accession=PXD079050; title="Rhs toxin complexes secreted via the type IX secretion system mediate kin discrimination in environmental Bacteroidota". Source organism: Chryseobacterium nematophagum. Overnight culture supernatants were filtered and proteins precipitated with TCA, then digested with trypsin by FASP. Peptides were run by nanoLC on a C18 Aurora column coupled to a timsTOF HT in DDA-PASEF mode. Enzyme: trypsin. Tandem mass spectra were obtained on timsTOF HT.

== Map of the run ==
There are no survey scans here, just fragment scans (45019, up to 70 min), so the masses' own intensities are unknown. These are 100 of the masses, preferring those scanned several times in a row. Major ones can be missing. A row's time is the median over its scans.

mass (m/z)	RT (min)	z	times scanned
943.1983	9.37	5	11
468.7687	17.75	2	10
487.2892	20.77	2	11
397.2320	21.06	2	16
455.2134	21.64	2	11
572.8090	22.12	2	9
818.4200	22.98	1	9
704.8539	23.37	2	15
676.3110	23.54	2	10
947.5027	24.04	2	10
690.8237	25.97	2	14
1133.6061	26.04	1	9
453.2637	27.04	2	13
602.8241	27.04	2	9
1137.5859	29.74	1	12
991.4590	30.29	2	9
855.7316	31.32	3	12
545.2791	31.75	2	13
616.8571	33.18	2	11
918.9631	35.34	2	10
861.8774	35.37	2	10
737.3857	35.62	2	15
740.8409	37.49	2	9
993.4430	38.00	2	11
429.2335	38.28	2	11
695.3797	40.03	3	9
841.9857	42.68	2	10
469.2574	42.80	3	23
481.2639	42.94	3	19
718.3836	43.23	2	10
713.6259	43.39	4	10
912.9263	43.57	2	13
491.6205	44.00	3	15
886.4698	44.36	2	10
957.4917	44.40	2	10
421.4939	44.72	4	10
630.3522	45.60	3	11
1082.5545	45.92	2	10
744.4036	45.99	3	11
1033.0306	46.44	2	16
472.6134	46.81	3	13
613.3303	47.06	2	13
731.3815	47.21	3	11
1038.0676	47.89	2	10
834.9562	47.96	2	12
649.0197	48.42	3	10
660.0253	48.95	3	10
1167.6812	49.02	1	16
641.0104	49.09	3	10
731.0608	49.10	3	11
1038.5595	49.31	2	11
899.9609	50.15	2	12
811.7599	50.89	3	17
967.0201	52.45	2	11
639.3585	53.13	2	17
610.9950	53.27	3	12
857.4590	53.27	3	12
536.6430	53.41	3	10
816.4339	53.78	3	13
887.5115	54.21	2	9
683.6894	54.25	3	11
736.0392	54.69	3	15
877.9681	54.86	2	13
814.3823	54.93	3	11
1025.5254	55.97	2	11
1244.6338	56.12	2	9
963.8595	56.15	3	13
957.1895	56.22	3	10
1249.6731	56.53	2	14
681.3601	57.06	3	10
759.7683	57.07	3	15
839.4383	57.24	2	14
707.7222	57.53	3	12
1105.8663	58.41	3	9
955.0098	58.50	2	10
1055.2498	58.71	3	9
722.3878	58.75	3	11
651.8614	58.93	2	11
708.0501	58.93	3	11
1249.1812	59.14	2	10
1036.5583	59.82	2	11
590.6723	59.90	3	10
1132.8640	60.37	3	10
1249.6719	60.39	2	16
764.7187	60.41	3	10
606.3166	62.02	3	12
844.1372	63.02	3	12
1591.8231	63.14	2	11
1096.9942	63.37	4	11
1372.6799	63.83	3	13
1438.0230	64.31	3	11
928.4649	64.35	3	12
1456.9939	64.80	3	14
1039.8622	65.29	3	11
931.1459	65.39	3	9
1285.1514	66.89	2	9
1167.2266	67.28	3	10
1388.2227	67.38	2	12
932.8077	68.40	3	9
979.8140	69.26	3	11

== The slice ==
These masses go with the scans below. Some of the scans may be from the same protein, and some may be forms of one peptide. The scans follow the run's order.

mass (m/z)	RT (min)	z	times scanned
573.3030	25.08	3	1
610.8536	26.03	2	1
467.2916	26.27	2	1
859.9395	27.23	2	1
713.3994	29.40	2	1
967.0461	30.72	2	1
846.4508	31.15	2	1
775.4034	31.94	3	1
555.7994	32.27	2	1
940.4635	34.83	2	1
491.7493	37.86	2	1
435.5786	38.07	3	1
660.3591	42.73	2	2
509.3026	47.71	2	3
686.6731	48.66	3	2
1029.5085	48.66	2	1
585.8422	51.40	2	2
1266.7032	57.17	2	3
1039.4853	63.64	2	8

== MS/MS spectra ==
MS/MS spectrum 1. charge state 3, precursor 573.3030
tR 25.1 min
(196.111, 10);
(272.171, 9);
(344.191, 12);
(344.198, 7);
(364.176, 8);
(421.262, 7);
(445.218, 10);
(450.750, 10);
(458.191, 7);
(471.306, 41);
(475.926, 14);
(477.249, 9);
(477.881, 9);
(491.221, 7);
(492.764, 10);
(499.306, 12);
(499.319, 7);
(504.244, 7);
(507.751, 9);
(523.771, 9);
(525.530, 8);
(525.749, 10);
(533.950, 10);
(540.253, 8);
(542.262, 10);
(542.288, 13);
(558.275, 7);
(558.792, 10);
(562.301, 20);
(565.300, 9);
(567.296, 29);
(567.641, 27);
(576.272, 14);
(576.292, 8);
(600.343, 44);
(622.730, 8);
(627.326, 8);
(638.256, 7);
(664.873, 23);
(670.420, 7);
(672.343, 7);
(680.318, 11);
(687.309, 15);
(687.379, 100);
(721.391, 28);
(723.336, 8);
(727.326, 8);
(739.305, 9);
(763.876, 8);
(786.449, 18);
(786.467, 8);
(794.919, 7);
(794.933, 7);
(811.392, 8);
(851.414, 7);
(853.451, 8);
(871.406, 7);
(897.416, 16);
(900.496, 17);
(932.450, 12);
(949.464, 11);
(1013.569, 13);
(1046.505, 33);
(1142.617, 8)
What each peak is:
y2 +PR: 272.171
y4 +AK: 471.306
y5 +E: 600.343
y6 +S: 687.379
y6²⁺: 344.191
y7 +V: 786.449
y8 +N: 900.496
y8²⁺: 450.750
y9 +L: 1013.569
y10 +E: 1142.617
y13²⁺ +NGK: 721.391
y14²⁺ +F: 794.933
b5: 576.272
b8 +ELN: 932.450
b5-H2O: 558.275
b6-H2O: 687.309
b9-NH3²⁺: 507.751
b14-NH3²⁺: 763.876
p-H2O³⁺: 567.296
Suggested sequence: EFNGKELNVSEAKPR
Conf.: 99%
Source protein: RNA-binding protein (D1631_10345, A0A3M7TI25)

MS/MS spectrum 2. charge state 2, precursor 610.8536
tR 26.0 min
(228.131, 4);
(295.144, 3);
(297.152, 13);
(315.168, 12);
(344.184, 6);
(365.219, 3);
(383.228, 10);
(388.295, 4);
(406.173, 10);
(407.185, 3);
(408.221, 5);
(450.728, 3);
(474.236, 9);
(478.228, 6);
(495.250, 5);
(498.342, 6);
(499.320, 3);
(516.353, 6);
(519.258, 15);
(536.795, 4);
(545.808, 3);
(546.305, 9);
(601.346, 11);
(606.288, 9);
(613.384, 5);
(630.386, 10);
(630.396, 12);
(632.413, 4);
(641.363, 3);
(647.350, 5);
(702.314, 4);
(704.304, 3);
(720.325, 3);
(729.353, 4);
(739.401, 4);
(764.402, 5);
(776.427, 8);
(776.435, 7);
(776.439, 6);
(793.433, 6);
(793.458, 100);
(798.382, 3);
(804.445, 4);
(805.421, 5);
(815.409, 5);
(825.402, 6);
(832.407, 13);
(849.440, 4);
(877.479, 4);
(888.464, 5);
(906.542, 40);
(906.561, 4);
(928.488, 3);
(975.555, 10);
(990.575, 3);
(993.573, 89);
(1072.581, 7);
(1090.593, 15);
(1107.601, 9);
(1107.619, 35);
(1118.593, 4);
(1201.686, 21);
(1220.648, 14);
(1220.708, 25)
What each peak is:
y3 +IKK: 388.295
y4 +Q: 516.353
y5 +N: 630.396
y6 +Y: 793.458
y7 +I: 906.542
y8 +S: 993.573
y9 +N: 1107.619
b2 +LN: 228.131
b3 +S: 315.168
y4-H2O: 498.342
y4-NH3: 499.320
y6-NH3: 776.427
y8-H2O: 975.555
y9-NH3: 1090.593
y9-NH3²⁺: 545.808
b3-H2O: 297.152
b7-H2O: 815.409
b8-H2O: 928.488
p: 1220.708
internal YNQ: 406.173
internal NSIY: 478.228
internal IYNQ: 519.258
Suggested sequence: LNSIYNQIKK
Conf.: 99%
Source protein: Uncharacterized protein (D1632_10240, A0A3M7LB22)

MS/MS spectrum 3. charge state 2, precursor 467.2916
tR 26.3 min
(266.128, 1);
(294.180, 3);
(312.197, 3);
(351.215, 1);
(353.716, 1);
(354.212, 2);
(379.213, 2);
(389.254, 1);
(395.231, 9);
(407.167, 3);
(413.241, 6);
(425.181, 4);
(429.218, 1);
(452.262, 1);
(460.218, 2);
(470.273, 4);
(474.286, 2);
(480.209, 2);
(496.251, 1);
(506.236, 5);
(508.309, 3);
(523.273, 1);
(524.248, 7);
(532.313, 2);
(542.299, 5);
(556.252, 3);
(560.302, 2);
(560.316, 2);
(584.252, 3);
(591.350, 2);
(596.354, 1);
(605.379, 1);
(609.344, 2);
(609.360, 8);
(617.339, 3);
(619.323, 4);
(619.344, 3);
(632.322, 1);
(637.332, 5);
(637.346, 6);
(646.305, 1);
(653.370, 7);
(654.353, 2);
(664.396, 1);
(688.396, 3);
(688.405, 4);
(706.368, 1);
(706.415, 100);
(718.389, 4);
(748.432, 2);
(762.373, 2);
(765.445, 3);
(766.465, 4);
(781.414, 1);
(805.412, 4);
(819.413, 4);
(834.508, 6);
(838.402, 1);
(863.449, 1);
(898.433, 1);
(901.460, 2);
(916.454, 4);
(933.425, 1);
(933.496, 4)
What each peak is:
y2 +FK: 294.180
y3 +T: 395.231
y4 +I: 508.309
y5 +T: 609.360
y6 +P: 706.415
y6²⁺: 353.716
y7 +K: 834.508
y5-H2O: 591.350
y6-H2O: 688.405
b6-NH3²⁺: 312.197
internal PTIT: 413.241
Suggested sequence: VKPTITFK
Conf.: 99%
Source protein: Uncharacterized protein (D1632_10240, A0A3M7LB22)

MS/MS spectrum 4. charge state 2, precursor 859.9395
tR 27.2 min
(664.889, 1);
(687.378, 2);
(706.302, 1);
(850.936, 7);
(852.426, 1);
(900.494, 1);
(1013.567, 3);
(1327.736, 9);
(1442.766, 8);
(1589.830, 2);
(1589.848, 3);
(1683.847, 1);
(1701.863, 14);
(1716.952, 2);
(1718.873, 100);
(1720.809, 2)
Compared with scan 1, this peptide measures about 0.98 Da heavier. Shared peaks include scan 1's y6, y8 and y9.
What each peak is:
y6: 687.378
y8 +NV: 900.494
y9 +L: 1013.567
y12 +GKE: 1327.736
y13 +N[Deamidated]: 1442.766
y14 +F: 1589.830
b6: 706.302
p-H2O²⁺: 850.936
p: 1718.873
Suggested sequence: EFN[Deamidated]GKELNVSEAKPR
Conf.: 90%
Source protein: RNA-binding protein (D1631_10345, A0A3M7TI25)

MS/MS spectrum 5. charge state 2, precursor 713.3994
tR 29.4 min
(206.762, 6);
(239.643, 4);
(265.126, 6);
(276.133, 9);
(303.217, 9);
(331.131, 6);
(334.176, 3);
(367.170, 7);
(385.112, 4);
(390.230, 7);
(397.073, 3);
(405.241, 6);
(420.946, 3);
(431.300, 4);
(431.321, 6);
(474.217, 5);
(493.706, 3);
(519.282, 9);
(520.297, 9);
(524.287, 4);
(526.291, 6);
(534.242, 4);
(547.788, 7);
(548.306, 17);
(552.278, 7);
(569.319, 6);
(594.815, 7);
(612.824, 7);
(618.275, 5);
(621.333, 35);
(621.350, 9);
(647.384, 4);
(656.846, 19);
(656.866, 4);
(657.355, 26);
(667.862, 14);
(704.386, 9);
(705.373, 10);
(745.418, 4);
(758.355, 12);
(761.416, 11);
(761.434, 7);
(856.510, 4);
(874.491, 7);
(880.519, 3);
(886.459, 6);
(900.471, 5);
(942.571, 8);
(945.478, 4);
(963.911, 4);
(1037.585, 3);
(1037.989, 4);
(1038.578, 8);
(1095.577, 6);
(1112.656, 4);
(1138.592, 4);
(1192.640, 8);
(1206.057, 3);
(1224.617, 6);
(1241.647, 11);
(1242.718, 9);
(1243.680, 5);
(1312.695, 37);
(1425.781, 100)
What each peak is:
y2 +KR: 303.217
y3 +K: 431.300
y5 +TD: 647.384
y6 +N: 761.434
y8 +YL: 1037.585
y8²⁺: 519.282
y10 +FG: 1241.647
y10²⁺: 621.333
y11 +A: 1312.695
y11²⁺: 656.846
b5: 552.278
y7-H2O: 856.510
y10-NH3: 1224.617
y10-NH3²⁺: 612.824
a5: 524.287
p-H2O²⁺: 704.386
p: 1425.781
internal AFG: 276.133
internal GYL: 334.176
Suggested sequence: IAFGYLNTDKKR
Conf.: 99%
Source protein: RHS repeat protein (D1632_08340, A0A3M7LBP5)

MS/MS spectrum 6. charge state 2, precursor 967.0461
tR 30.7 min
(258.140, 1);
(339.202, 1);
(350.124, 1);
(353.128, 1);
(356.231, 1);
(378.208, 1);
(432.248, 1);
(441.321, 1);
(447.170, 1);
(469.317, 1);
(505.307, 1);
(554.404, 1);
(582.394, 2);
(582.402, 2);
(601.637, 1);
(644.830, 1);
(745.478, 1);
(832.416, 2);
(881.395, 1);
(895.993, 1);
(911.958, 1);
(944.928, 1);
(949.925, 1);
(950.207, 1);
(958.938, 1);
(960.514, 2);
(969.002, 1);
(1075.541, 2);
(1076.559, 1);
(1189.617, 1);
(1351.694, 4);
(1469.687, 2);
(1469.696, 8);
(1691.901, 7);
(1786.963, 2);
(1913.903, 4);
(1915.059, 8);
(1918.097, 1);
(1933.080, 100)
What each peak is:
y7: 832.416
y8 +K: 960.514
y9 +D: 1075.541
y11 +YL: 1351.694
y14 +NII: 1691.901
b3 +IKN: 356.231
b4 +I: 469.317
b5 +I: 582.394
b15: 1786.963
b3-NH3: 339.202
a4: 441.321
a5: 554.404
p: 1933.080
Suggested sequence: IKNIIYLDKNNNITEK
Conf.: 90%
Source protein: RHS repeat protein (D1632_08340, A0A3M7LBP5)

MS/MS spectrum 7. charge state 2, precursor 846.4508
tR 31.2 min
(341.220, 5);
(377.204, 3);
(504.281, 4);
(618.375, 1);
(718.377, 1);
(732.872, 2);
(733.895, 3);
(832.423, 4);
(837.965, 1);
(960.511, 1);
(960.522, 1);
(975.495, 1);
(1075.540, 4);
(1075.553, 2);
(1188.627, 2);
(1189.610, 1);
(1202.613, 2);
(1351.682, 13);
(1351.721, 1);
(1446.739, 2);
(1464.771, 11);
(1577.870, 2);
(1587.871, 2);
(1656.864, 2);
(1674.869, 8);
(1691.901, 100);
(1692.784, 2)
Compared with scan 6, this peptide measures about 241.19 Da lighter. Recurring here: that scan's y7, y8, y9 and y11.
What each peak is:
y3 +TEK: 377.204
y6 +NNI: 718.377
y7 +N: 832.423
y8 +K: 960.511
y9 +D: 1075.540
y10 +L: 1188.627
y11 +Y: 1351.682
y12 +I: 1464.771
y13 +I: 1577.870
b3 +NII: 341.220
b4 +Y: 504.281
b10: 1202.613
y12-H2O: 1446.739
p: 1691.901
Suggested sequence: NIIYLDKNNNITEK
Conf.: 99%
Source protein: RHS repeat protein (D1632_08340, A0A3M7LBP5)

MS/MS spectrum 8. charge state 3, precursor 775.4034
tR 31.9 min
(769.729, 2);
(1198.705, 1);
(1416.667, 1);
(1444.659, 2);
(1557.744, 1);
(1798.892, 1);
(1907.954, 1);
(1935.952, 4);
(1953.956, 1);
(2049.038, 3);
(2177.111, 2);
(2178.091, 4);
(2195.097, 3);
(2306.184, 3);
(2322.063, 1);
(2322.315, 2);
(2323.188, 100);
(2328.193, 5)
What each peak is: no ion series assigned
Suggested sequence: unknown

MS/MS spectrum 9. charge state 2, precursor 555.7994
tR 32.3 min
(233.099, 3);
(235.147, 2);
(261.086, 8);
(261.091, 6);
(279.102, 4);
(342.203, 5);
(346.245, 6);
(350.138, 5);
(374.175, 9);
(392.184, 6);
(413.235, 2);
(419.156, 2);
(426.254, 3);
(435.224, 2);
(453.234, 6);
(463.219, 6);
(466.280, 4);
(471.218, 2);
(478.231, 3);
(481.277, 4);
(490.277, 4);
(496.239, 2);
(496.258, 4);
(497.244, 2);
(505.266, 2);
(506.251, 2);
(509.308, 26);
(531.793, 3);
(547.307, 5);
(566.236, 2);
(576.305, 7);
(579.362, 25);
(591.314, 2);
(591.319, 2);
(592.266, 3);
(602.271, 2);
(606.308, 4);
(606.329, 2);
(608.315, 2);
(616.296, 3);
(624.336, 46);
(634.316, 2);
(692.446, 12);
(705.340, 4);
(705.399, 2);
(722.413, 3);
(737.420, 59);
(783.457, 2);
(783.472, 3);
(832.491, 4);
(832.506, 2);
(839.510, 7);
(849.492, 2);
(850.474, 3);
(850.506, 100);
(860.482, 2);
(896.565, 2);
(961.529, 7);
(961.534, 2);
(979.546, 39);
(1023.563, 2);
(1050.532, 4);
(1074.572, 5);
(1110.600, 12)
What each peak is:
y3 +AKK: 346.245
y4 +Y: 509.308
y5 +D: 624.336
y6 +L: 737.420
y7 +L: 850.506
y8 +E: 979.546
y8²⁺: 490.277
b2 +ME: 261.091
b3 +L: 374.175
y5-H2O: 606.329
y7-H2O: 832.491
y8-H2O: 961.534
a2: 233.099
internal LLD: 342.203
internal LDY: 392.184
internal LDYA: 463.219
internal DYAK: 478.231
internal LLDY: 505.266
Suggested sequence: MELLDYAKK
Conf.: 99%
Source protein: Uncharacterized protein (D1632_10240, A0A3M7LB22)

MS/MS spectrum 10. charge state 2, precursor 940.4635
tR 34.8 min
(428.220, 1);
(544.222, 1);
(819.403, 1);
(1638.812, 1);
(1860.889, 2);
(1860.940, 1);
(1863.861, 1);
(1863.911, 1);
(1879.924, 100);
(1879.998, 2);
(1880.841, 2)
What each peak is:
y14²⁺: 819.403
b5: 544.222
p: 1879.924
Suggested sequence: IEDADKNYSWVLQGNK
Conf.: 60%
Source protein: GLPGLI family protein (D1632_01950, A0A3M7LDD4), if the peptide is right

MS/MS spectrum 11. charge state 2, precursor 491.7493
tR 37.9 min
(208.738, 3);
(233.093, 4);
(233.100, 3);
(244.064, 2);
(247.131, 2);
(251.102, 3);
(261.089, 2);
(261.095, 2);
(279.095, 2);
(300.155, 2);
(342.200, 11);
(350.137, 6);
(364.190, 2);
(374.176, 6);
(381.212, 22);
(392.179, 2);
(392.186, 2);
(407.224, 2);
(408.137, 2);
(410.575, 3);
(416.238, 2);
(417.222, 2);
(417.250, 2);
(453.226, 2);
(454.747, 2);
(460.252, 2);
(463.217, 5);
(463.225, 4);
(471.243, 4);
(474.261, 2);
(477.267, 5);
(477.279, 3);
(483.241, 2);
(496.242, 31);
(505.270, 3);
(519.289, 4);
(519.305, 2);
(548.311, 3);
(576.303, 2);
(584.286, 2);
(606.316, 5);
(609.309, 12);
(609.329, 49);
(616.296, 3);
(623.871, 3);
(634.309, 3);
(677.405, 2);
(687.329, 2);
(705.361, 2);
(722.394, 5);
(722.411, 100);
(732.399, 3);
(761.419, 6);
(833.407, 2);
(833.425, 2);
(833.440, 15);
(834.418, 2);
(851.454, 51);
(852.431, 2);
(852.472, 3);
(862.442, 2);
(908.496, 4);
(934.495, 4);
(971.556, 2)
Relative to scan 9, this peptide measures about 128.10 Da lighter. Shared peaks include that scan's b2 and b3. Shifted by that mass: scan 9's y4 to 381.212 (y3 here), y5 to 496.242 (y4 here), y6 to 609.329 (y5 here), y7 to 722.411 (y6 here), y8 to 851.454 (y7 here).
What each peak is:
y3 +YAK: 381.212
y4 +D: 496.242
y5 +L: 609.329
y6 +L: 722.411
y7 +E: 851.454
b2 +ME: 261.089
b3 +L: 374.176
y3-NH3: 364.190
y7-H2O: 833.440
y7-H2O²⁺: 417.222
a2: 233.093
p-NH3²⁺: 483.241
internal DYA: 350.137
internal LDY: 392.186
internal LDYA: 463.217
internal ELLD: 471.243
internal LLDY: 505.270
Suggested sequence: MELLDYAK
Conf.: 99%
Source protein: Uncharacterized protein (D1632_10240, A0A3M7LB22)

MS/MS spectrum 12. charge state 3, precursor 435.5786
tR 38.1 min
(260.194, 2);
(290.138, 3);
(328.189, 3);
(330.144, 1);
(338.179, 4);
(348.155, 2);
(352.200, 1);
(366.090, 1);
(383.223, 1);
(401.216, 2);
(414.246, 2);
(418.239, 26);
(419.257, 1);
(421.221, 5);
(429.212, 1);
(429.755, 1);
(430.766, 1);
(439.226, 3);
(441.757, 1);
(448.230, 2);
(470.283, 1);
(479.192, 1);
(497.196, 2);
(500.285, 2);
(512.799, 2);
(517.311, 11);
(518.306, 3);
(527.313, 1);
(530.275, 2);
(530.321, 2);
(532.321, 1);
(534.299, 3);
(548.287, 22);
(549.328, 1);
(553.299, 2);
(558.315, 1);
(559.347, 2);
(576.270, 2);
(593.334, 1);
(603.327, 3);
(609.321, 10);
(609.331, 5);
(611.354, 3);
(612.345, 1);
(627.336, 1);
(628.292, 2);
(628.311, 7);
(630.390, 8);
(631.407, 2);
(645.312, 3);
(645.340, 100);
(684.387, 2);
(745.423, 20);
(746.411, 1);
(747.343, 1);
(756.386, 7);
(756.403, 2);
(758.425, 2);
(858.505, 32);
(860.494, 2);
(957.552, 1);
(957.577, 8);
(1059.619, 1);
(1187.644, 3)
What each peak is:
y3 +KDR: 418.239
y4 +V: 517.311
y5 +I: 630.390
y6 +D: 745.423
y7 +L: 858.505
y7²⁺: 429.755
y8 +V: 957.577
y10²⁺ +M[Oxidation]T: 603.327
b3 +VM[Oxidation]T: 348.155
y3-NH3: 401.216
y4-NH3: 500.285
y8-H2O²⁺: 470.283
y10-H2O: 1187.644
b3-H2O: 330.144
b4-H2O: 429.212
p-CH4SO³⁺: 414.246
internal VLD: 328.189
Suggested sequence: VM[Oxidation]TVLDIVKDR
Conf.: 99%
Source protein: GLPGLI family protein (D1632_01950, A0A3M7LDD4)

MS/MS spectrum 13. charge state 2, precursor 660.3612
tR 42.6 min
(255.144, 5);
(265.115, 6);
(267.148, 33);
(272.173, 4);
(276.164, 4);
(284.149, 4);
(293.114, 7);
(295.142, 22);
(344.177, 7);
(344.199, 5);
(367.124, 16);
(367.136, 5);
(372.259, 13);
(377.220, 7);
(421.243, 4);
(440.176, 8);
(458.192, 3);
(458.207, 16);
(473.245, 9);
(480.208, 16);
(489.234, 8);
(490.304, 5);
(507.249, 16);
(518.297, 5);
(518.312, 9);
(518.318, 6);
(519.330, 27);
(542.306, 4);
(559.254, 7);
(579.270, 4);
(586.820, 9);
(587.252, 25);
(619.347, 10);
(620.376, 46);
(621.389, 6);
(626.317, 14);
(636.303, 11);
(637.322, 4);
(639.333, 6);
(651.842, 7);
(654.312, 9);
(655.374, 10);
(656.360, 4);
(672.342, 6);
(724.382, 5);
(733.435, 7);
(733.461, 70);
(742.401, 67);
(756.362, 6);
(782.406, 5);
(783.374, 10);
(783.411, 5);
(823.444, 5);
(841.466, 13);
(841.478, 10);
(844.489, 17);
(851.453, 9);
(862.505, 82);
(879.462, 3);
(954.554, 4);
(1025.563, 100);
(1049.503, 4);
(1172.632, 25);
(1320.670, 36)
What each peak is:
y3 +KPK: 372.259
y4 +F: 519.330
y5 +T: 620.376
y6 +L: 733.461
y7 +E: 862.505
y8 +Y: 1025.563
y9 +F: 1172.632
y9²⁺: 586.820
b2 +FF: 295.142
b3 +Y: 458.207
b4 +E: 587.252
y7-H2O: 844.489
b6-H2O: 783.374
a2: 267.148
a4: 559.254
p-NH3²⁺: 651.842
internal YE: 293.114
internal TFK: 377.220
internal LTFK: 490.304
Suggested sequence: FFYELTFKPK
Conf.: 99%
Source protein: GLPGLI family protein (D1632_01950, A0A3M7LDD4)

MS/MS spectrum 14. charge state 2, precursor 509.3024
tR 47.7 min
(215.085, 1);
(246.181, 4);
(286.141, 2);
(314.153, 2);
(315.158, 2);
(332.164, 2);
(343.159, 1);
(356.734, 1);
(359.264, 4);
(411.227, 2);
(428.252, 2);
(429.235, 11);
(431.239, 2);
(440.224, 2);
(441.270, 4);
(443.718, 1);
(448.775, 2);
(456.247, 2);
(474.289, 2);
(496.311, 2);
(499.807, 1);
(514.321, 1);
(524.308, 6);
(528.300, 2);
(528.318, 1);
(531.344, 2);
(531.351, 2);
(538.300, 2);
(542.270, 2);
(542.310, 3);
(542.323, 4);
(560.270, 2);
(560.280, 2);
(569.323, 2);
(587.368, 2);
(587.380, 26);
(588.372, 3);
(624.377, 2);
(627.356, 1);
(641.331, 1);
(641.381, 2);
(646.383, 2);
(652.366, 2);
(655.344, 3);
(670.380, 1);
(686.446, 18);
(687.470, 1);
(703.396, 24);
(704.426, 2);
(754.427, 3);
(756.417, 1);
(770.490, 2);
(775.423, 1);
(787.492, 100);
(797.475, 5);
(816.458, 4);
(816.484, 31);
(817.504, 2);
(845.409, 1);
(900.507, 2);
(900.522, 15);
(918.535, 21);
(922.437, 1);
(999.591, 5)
What each peak is:
y2 +VK: 246.181
y3 +I: 359.264
y4 +D: 474.289
y5 +L: 587.380
y6 +V: 686.446
y7 +T: 787.492
y8 +M: 918.535
b3 +VMT: 332.164
y8-H2O: 900.522
b3-H2O: 314.153
b6-H2O: 641.331
internal TVLD: 429.235
internal VLDI: 441.270
Suggested sequence: VMTVLDIVK
Conf.: 99%
Source protein: GLPGLI family protein (D1632_01950, A0A3M7LDD4)

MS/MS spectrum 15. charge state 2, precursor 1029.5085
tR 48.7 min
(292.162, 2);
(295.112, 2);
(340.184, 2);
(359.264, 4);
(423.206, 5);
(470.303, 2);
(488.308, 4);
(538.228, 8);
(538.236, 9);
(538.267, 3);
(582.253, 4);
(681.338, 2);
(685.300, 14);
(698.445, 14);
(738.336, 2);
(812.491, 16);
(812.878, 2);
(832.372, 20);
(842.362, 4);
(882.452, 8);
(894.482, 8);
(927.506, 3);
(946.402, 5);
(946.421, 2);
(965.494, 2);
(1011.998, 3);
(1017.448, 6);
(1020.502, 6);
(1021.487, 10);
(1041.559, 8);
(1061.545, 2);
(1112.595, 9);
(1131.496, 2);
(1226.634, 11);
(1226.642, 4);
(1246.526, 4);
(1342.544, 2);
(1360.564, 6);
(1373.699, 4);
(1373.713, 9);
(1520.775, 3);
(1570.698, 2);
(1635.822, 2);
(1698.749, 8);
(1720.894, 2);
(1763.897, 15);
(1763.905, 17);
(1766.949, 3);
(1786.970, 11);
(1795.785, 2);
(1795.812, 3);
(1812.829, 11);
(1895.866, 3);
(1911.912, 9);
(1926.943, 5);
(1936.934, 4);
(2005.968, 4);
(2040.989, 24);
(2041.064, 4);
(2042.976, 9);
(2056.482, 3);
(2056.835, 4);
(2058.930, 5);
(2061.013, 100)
What each peak is:
y3 +LVK: 359.264
y4 +E: 488.308
y6 +PI: 698.445
y7 +N: 812.491
y8 +D: 927.506
y9 +N: 1041.559
y10 +A: 1112.595
y11 +N: 1226.634
y12 +F: 1373.699
y13 +F: 1520.775
y14 +D: 1635.822
y15 +K: 1763.897
y15²⁺: 882.452
y16 +Y: 1926.943
b2 +MY: 295.112
b3 +K: 423.206
b4 +D: 538.236
b5 +F: 685.300
b6 +F: 832.372
b7 +N: 946.421
b8 +A: 1017.448
b9 +N: 1131.496
b10 +D: 1246.526
b11 +N: 1360.564
b13 +PI: 1570.698
b15 +EL: 1812.829
b16 +V: 1911.912
y4-H2O: 470.303
b11-H2O: 1342.544
b15-NH3: 1795.812
p-H2O²⁺: 1020.502
internal KDFF: 538.267
Suggested sequence: MYKDFFNANDNPIELVK
Conf.: 99%
Source protein: GLPGLI family protein (D1632_01950, A0A3M7LDD4)

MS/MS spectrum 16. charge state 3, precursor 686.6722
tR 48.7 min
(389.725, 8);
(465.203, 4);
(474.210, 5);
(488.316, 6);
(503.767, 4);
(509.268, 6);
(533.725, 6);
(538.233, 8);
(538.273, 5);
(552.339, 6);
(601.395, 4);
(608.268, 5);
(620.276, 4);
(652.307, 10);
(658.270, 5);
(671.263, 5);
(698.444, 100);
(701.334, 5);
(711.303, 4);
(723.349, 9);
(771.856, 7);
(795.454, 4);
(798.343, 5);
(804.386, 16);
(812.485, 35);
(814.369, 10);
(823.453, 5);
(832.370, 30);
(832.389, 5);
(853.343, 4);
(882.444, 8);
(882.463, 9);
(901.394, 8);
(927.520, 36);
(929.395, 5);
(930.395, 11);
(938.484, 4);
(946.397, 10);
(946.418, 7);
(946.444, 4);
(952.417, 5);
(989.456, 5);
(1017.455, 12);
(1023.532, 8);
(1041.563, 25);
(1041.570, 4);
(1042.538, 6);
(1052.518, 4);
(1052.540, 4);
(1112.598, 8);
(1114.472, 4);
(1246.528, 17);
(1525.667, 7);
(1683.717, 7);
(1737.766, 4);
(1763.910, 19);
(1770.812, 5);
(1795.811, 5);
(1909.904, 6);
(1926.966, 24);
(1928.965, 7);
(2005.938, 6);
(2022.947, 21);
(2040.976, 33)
Same neutral mass as scan 15, in a different charge state and at about the same time. The peaks in common include scan 15's y4, y6, y7, y8, y9, y10, y15 and y16.
What each peak is:
y4: 488.316
y5 +I: 601.395
y6 +P: 698.444
y7 +N: 812.485
y8 +D: 927.520
y9 +N: 1041.563
y10 +A: 1112.598
y15: 1763.910
y16 +Y: 1926.966
b4: 538.233
b6 +FF: 832.370
b7 +N: 946.418
b8 +A: 1017.455
b10 +ND: 1246.528
y7-NH3: 795.454
b6-H2O: 814.369
b7-NH3: 929.395
b7-NH3²⁺: 465.203
b9-NH3: 1114.472
b15-NH3: 1795.811
a8: 989.456
internal PIELV: 552.339
Suggested sequence: MYKDFFNANDNPIELVK
Conf.: 99%
Source protein: GLPGLI family protein (D1632_01950, A0A3M7LDD4)

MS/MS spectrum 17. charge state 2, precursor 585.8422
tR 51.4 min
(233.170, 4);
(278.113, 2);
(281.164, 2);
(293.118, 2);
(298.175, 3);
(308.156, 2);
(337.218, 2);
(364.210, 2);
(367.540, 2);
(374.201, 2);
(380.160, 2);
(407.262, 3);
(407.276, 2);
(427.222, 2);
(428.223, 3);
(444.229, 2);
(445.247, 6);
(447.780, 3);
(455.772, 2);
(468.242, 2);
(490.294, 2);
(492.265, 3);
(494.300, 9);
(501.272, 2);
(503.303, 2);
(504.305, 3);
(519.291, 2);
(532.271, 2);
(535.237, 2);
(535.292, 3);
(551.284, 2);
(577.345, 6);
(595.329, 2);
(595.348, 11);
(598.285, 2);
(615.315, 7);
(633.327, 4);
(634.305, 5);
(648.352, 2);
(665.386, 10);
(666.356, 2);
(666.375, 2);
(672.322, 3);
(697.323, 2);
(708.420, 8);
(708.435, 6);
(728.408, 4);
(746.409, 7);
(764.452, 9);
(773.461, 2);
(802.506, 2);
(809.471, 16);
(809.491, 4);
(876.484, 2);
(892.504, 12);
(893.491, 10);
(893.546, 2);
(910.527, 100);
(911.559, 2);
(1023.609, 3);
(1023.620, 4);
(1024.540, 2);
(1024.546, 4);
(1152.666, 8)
What each peak is:
y3 +FLK: 407.262
y4 +S: 494.300
y5 +T: 595.348
y5²⁺: 298.175
y6 +I: 708.435
y7 +T: 809.471
y8 +T: 910.527
y8²⁺: 455.772
y9 +I: 1023.609
y5-H2O: 577.345
y8-H2O: 892.504
y9-H2O²⁺: 503.303
b4-H2O: 445.247
b7-H2O: 746.409
b8-H2O: 893.491
Suggested sequence: FITTITSFLK
Conf.: 99%
Source protein: Uncharacterized protein (D1632_10240, A0A3M7LB22)

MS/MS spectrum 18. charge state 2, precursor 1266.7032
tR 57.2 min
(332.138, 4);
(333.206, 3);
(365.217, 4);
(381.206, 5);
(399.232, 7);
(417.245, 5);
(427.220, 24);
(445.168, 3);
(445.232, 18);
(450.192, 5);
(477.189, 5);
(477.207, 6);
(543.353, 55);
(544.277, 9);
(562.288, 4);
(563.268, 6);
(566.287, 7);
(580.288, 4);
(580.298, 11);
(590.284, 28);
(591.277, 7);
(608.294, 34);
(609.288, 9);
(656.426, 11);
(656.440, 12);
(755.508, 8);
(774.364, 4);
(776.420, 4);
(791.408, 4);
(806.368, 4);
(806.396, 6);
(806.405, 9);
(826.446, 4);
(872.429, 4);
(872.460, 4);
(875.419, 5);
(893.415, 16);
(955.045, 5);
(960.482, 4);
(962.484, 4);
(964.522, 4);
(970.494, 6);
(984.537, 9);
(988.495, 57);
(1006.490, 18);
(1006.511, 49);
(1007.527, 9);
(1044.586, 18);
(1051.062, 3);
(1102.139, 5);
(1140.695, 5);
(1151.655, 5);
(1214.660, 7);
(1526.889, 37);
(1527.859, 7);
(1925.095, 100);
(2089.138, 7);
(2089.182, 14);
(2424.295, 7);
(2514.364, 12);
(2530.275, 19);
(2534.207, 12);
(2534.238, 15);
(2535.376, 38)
What each peak is:
y5: 543.353
y6 +L: 656.440
y7 +V: 755.508
y11: 1140.695
y15: 1526.889
y19: 1925.095
y20²⁺ +Y: 1044.586
y22²⁺ +TI: 1151.655
b4: 445.232
b5 +Y: 608.294
b7 +PT: 806.396
b8 +S: 893.415
b9 +I: 1006.511
b4-H2O: 427.220
b5-H2O: 590.284
b8-H2O: 875.419
b9-H2O: 988.495
a5: 580.298
Suggested sequence: TETIYPTSIPTTSTGNLVLPLSVK
Conf.: 90%
Source protein: RHS repeat protein (D1632_08340, A0A3M7LBP5)

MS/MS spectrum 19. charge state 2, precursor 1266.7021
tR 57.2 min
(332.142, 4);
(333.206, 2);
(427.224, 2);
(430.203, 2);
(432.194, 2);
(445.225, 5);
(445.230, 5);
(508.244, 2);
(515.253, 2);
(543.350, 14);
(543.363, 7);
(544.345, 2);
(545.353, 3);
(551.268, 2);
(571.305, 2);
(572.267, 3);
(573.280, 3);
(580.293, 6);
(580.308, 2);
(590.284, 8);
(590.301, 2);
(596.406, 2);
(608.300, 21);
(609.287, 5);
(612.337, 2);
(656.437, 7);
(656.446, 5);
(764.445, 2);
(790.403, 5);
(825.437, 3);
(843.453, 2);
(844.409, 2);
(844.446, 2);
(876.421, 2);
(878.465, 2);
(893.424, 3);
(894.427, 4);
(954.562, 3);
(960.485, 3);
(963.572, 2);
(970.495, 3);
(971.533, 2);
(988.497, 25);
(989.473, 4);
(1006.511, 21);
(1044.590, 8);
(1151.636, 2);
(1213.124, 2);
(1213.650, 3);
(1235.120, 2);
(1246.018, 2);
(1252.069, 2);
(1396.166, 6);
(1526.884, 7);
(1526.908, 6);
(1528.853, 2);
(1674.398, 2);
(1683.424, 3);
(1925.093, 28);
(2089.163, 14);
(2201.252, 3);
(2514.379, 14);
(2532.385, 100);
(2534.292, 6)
Same precursor as scan 18 and at about the same time. The peaks in common include that scan's b8, b9, y5, y6, y15, y19, y20²⁺ and y22²⁺.
What each peak is:
y5: 543.350
y6 +L: 656.437
y15: 1526.884
y19: 1925.093
y20²⁺ +Y: 1044.590
y21 +I: 2201.252
y22²⁺ +T: 1151.636
b3 +TET: 332.142
b4 +I: 445.230
b5 +Y: 608.300
b8 +PTS: 893.424
b9 +I: 1006.511
b4-H2O: 427.224
b5-H2O: 590.284
b9-H2O: 988.497
p: 2532.385
Suggested sequence: TETIYPTSIPTTSTGNLVLPLSVK
Conf.: 90%
Source protein: RHS repeat protein (D1632_08340, A0A3M7LBP5)

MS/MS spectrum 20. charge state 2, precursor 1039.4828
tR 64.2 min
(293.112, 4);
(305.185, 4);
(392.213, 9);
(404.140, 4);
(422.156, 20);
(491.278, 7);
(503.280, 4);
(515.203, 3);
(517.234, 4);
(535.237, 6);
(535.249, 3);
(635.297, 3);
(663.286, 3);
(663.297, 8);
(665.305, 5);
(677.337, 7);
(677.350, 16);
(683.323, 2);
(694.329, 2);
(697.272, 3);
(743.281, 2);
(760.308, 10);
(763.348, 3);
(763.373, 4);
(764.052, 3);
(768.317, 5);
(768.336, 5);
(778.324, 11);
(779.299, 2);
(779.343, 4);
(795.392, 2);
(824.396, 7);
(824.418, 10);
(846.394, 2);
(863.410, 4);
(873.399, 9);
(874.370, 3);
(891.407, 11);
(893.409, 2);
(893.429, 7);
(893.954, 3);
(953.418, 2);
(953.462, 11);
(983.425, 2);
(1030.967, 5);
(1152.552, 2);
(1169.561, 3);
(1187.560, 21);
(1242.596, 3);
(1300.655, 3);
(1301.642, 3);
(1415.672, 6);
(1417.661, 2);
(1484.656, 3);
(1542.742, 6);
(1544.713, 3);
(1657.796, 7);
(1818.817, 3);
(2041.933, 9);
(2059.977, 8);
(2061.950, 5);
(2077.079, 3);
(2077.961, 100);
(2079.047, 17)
What each peak is:
y3 +SAK: 305.185
y4 +S: 392.213
y5 +V: 491.278
y7 +GE: 677.350
y8 +F: 824.418
y9 +E: 953.462
y11 +FS: 1187.560
y12 +L: 1300.655
y13 +D: 1415.672
y16²⁺ +ELQ: 893.429
b2 +EY: 293.112
b3 +E: 422.156
b4 +L: 535.237
b5 +Q: 663.297
b6 +D: 778.324
b7 +L: 891.407
y11-H2O: 1169.561
y14-H2O²⁺: 763.373
b3-H2O: 404.140
b4-H2O: 517.234
b6-H2O: 760.308
b7-H2O: 873.399
b7-NH3: 874.370
a7: 863.410
p-NH3²⁺: 1030.967
p: 2077.961
Suggested sequence: EYELQDLFSEFGEVSSAK
Conf.: 99%
Source protein: RNA-binding protein (D1631_10345, A0A3M7TI25)

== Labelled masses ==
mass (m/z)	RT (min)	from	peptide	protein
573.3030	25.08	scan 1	EFNGKELNVSEAKPR	RNA-binding protein (A0A3M7TI25)
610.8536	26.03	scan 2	LNSIYNQIKK	Uncharacterized protein (A0A3M7LB22)
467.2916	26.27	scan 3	VKPTITFK	Uncharacterized protein (A0A3M7LB22)
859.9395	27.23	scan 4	EFN[Deamidated]GKELNVSEAKPR	RNA-binding protein (A0A3M7TI25)
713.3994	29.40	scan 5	IAFGYLNTDKKR	RHS repeat protein (A0A3M7LBP5)
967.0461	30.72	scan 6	IKNIIYLDKNNNITEK	RHS repeat protein (A0A3M7LBP5)
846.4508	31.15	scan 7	NIIYLDKNNNITEK	RHS repeat protein (A0A3M7LBP5)
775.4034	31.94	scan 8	unknown	-
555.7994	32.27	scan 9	MELLDYAKK	Uncharacterized protein (A0A3M7LB22)
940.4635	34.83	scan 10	IEDADKNYSWVLQGNK (uncertain)	GLPGLI family protein (A0A3M7LDD4), if the peptide is right
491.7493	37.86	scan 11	MELLDYAK	Uncharacterized protein (A0A3M7LB22)
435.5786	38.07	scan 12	VM[Oxidation]TVLDIVKDR	GLPGLI family protein (A0A3M7LDD4)
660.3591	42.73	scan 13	FFYELTFKPK	GLPGLI family protein (A0A3M7LDD4)
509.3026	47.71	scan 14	VMTVLDIVK	GLPGLI family protein (A0A3M7LDD4)
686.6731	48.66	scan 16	MYKDFFNANDNPIELVK	GLPGLI family protein (A0A3M7LDD4)
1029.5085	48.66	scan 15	MYKDFFNANDNPIELVK	GLPGLI family protein (A0A3M7LDD4)
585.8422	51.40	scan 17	FITTITSFLK	Uncharacterized protein (A0A3M7LB22)
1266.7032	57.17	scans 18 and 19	TETIYPTSIPTTSTGNLVLPLSVK	RHS repeat protein (A0A3M7LBP5)
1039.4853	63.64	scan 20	EYELQDLFSEFGEVSSAK	RNA-binding protein (A0A3M7TI25)

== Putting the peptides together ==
- Scans 1, 4 and 20: 2 peptides of RNA-binding protein (D1631_10345, A0A3M7TI25). These scans cover residues 14-31 and 65-79 of its 120 residues.
- Scans 2, 3, 9, 11 and 17: 5 peptides of Uncharacterized protein (D1632_10240, A0A3M7LB22). These scans cover residues 386-393, 398-407, 499-507 and 536-545 of its 596 residues.
- Scans 5, 6, 7, 18 and 19: 4 peptides of RHS repeat protein (D1632_08340, A0A3M7LBP5). These scans cover residues 350-377 and 959-982 of its 1136 residues.
- Scans 12, 13, 14, 15 and 16: 4 peptides of GLPGLI family protein (D1632_01950, A0A3M7LDD4). These scans cover residues 30-39, 48-58 and 278-294 of its 298 residues. Scan 10 may belong here too.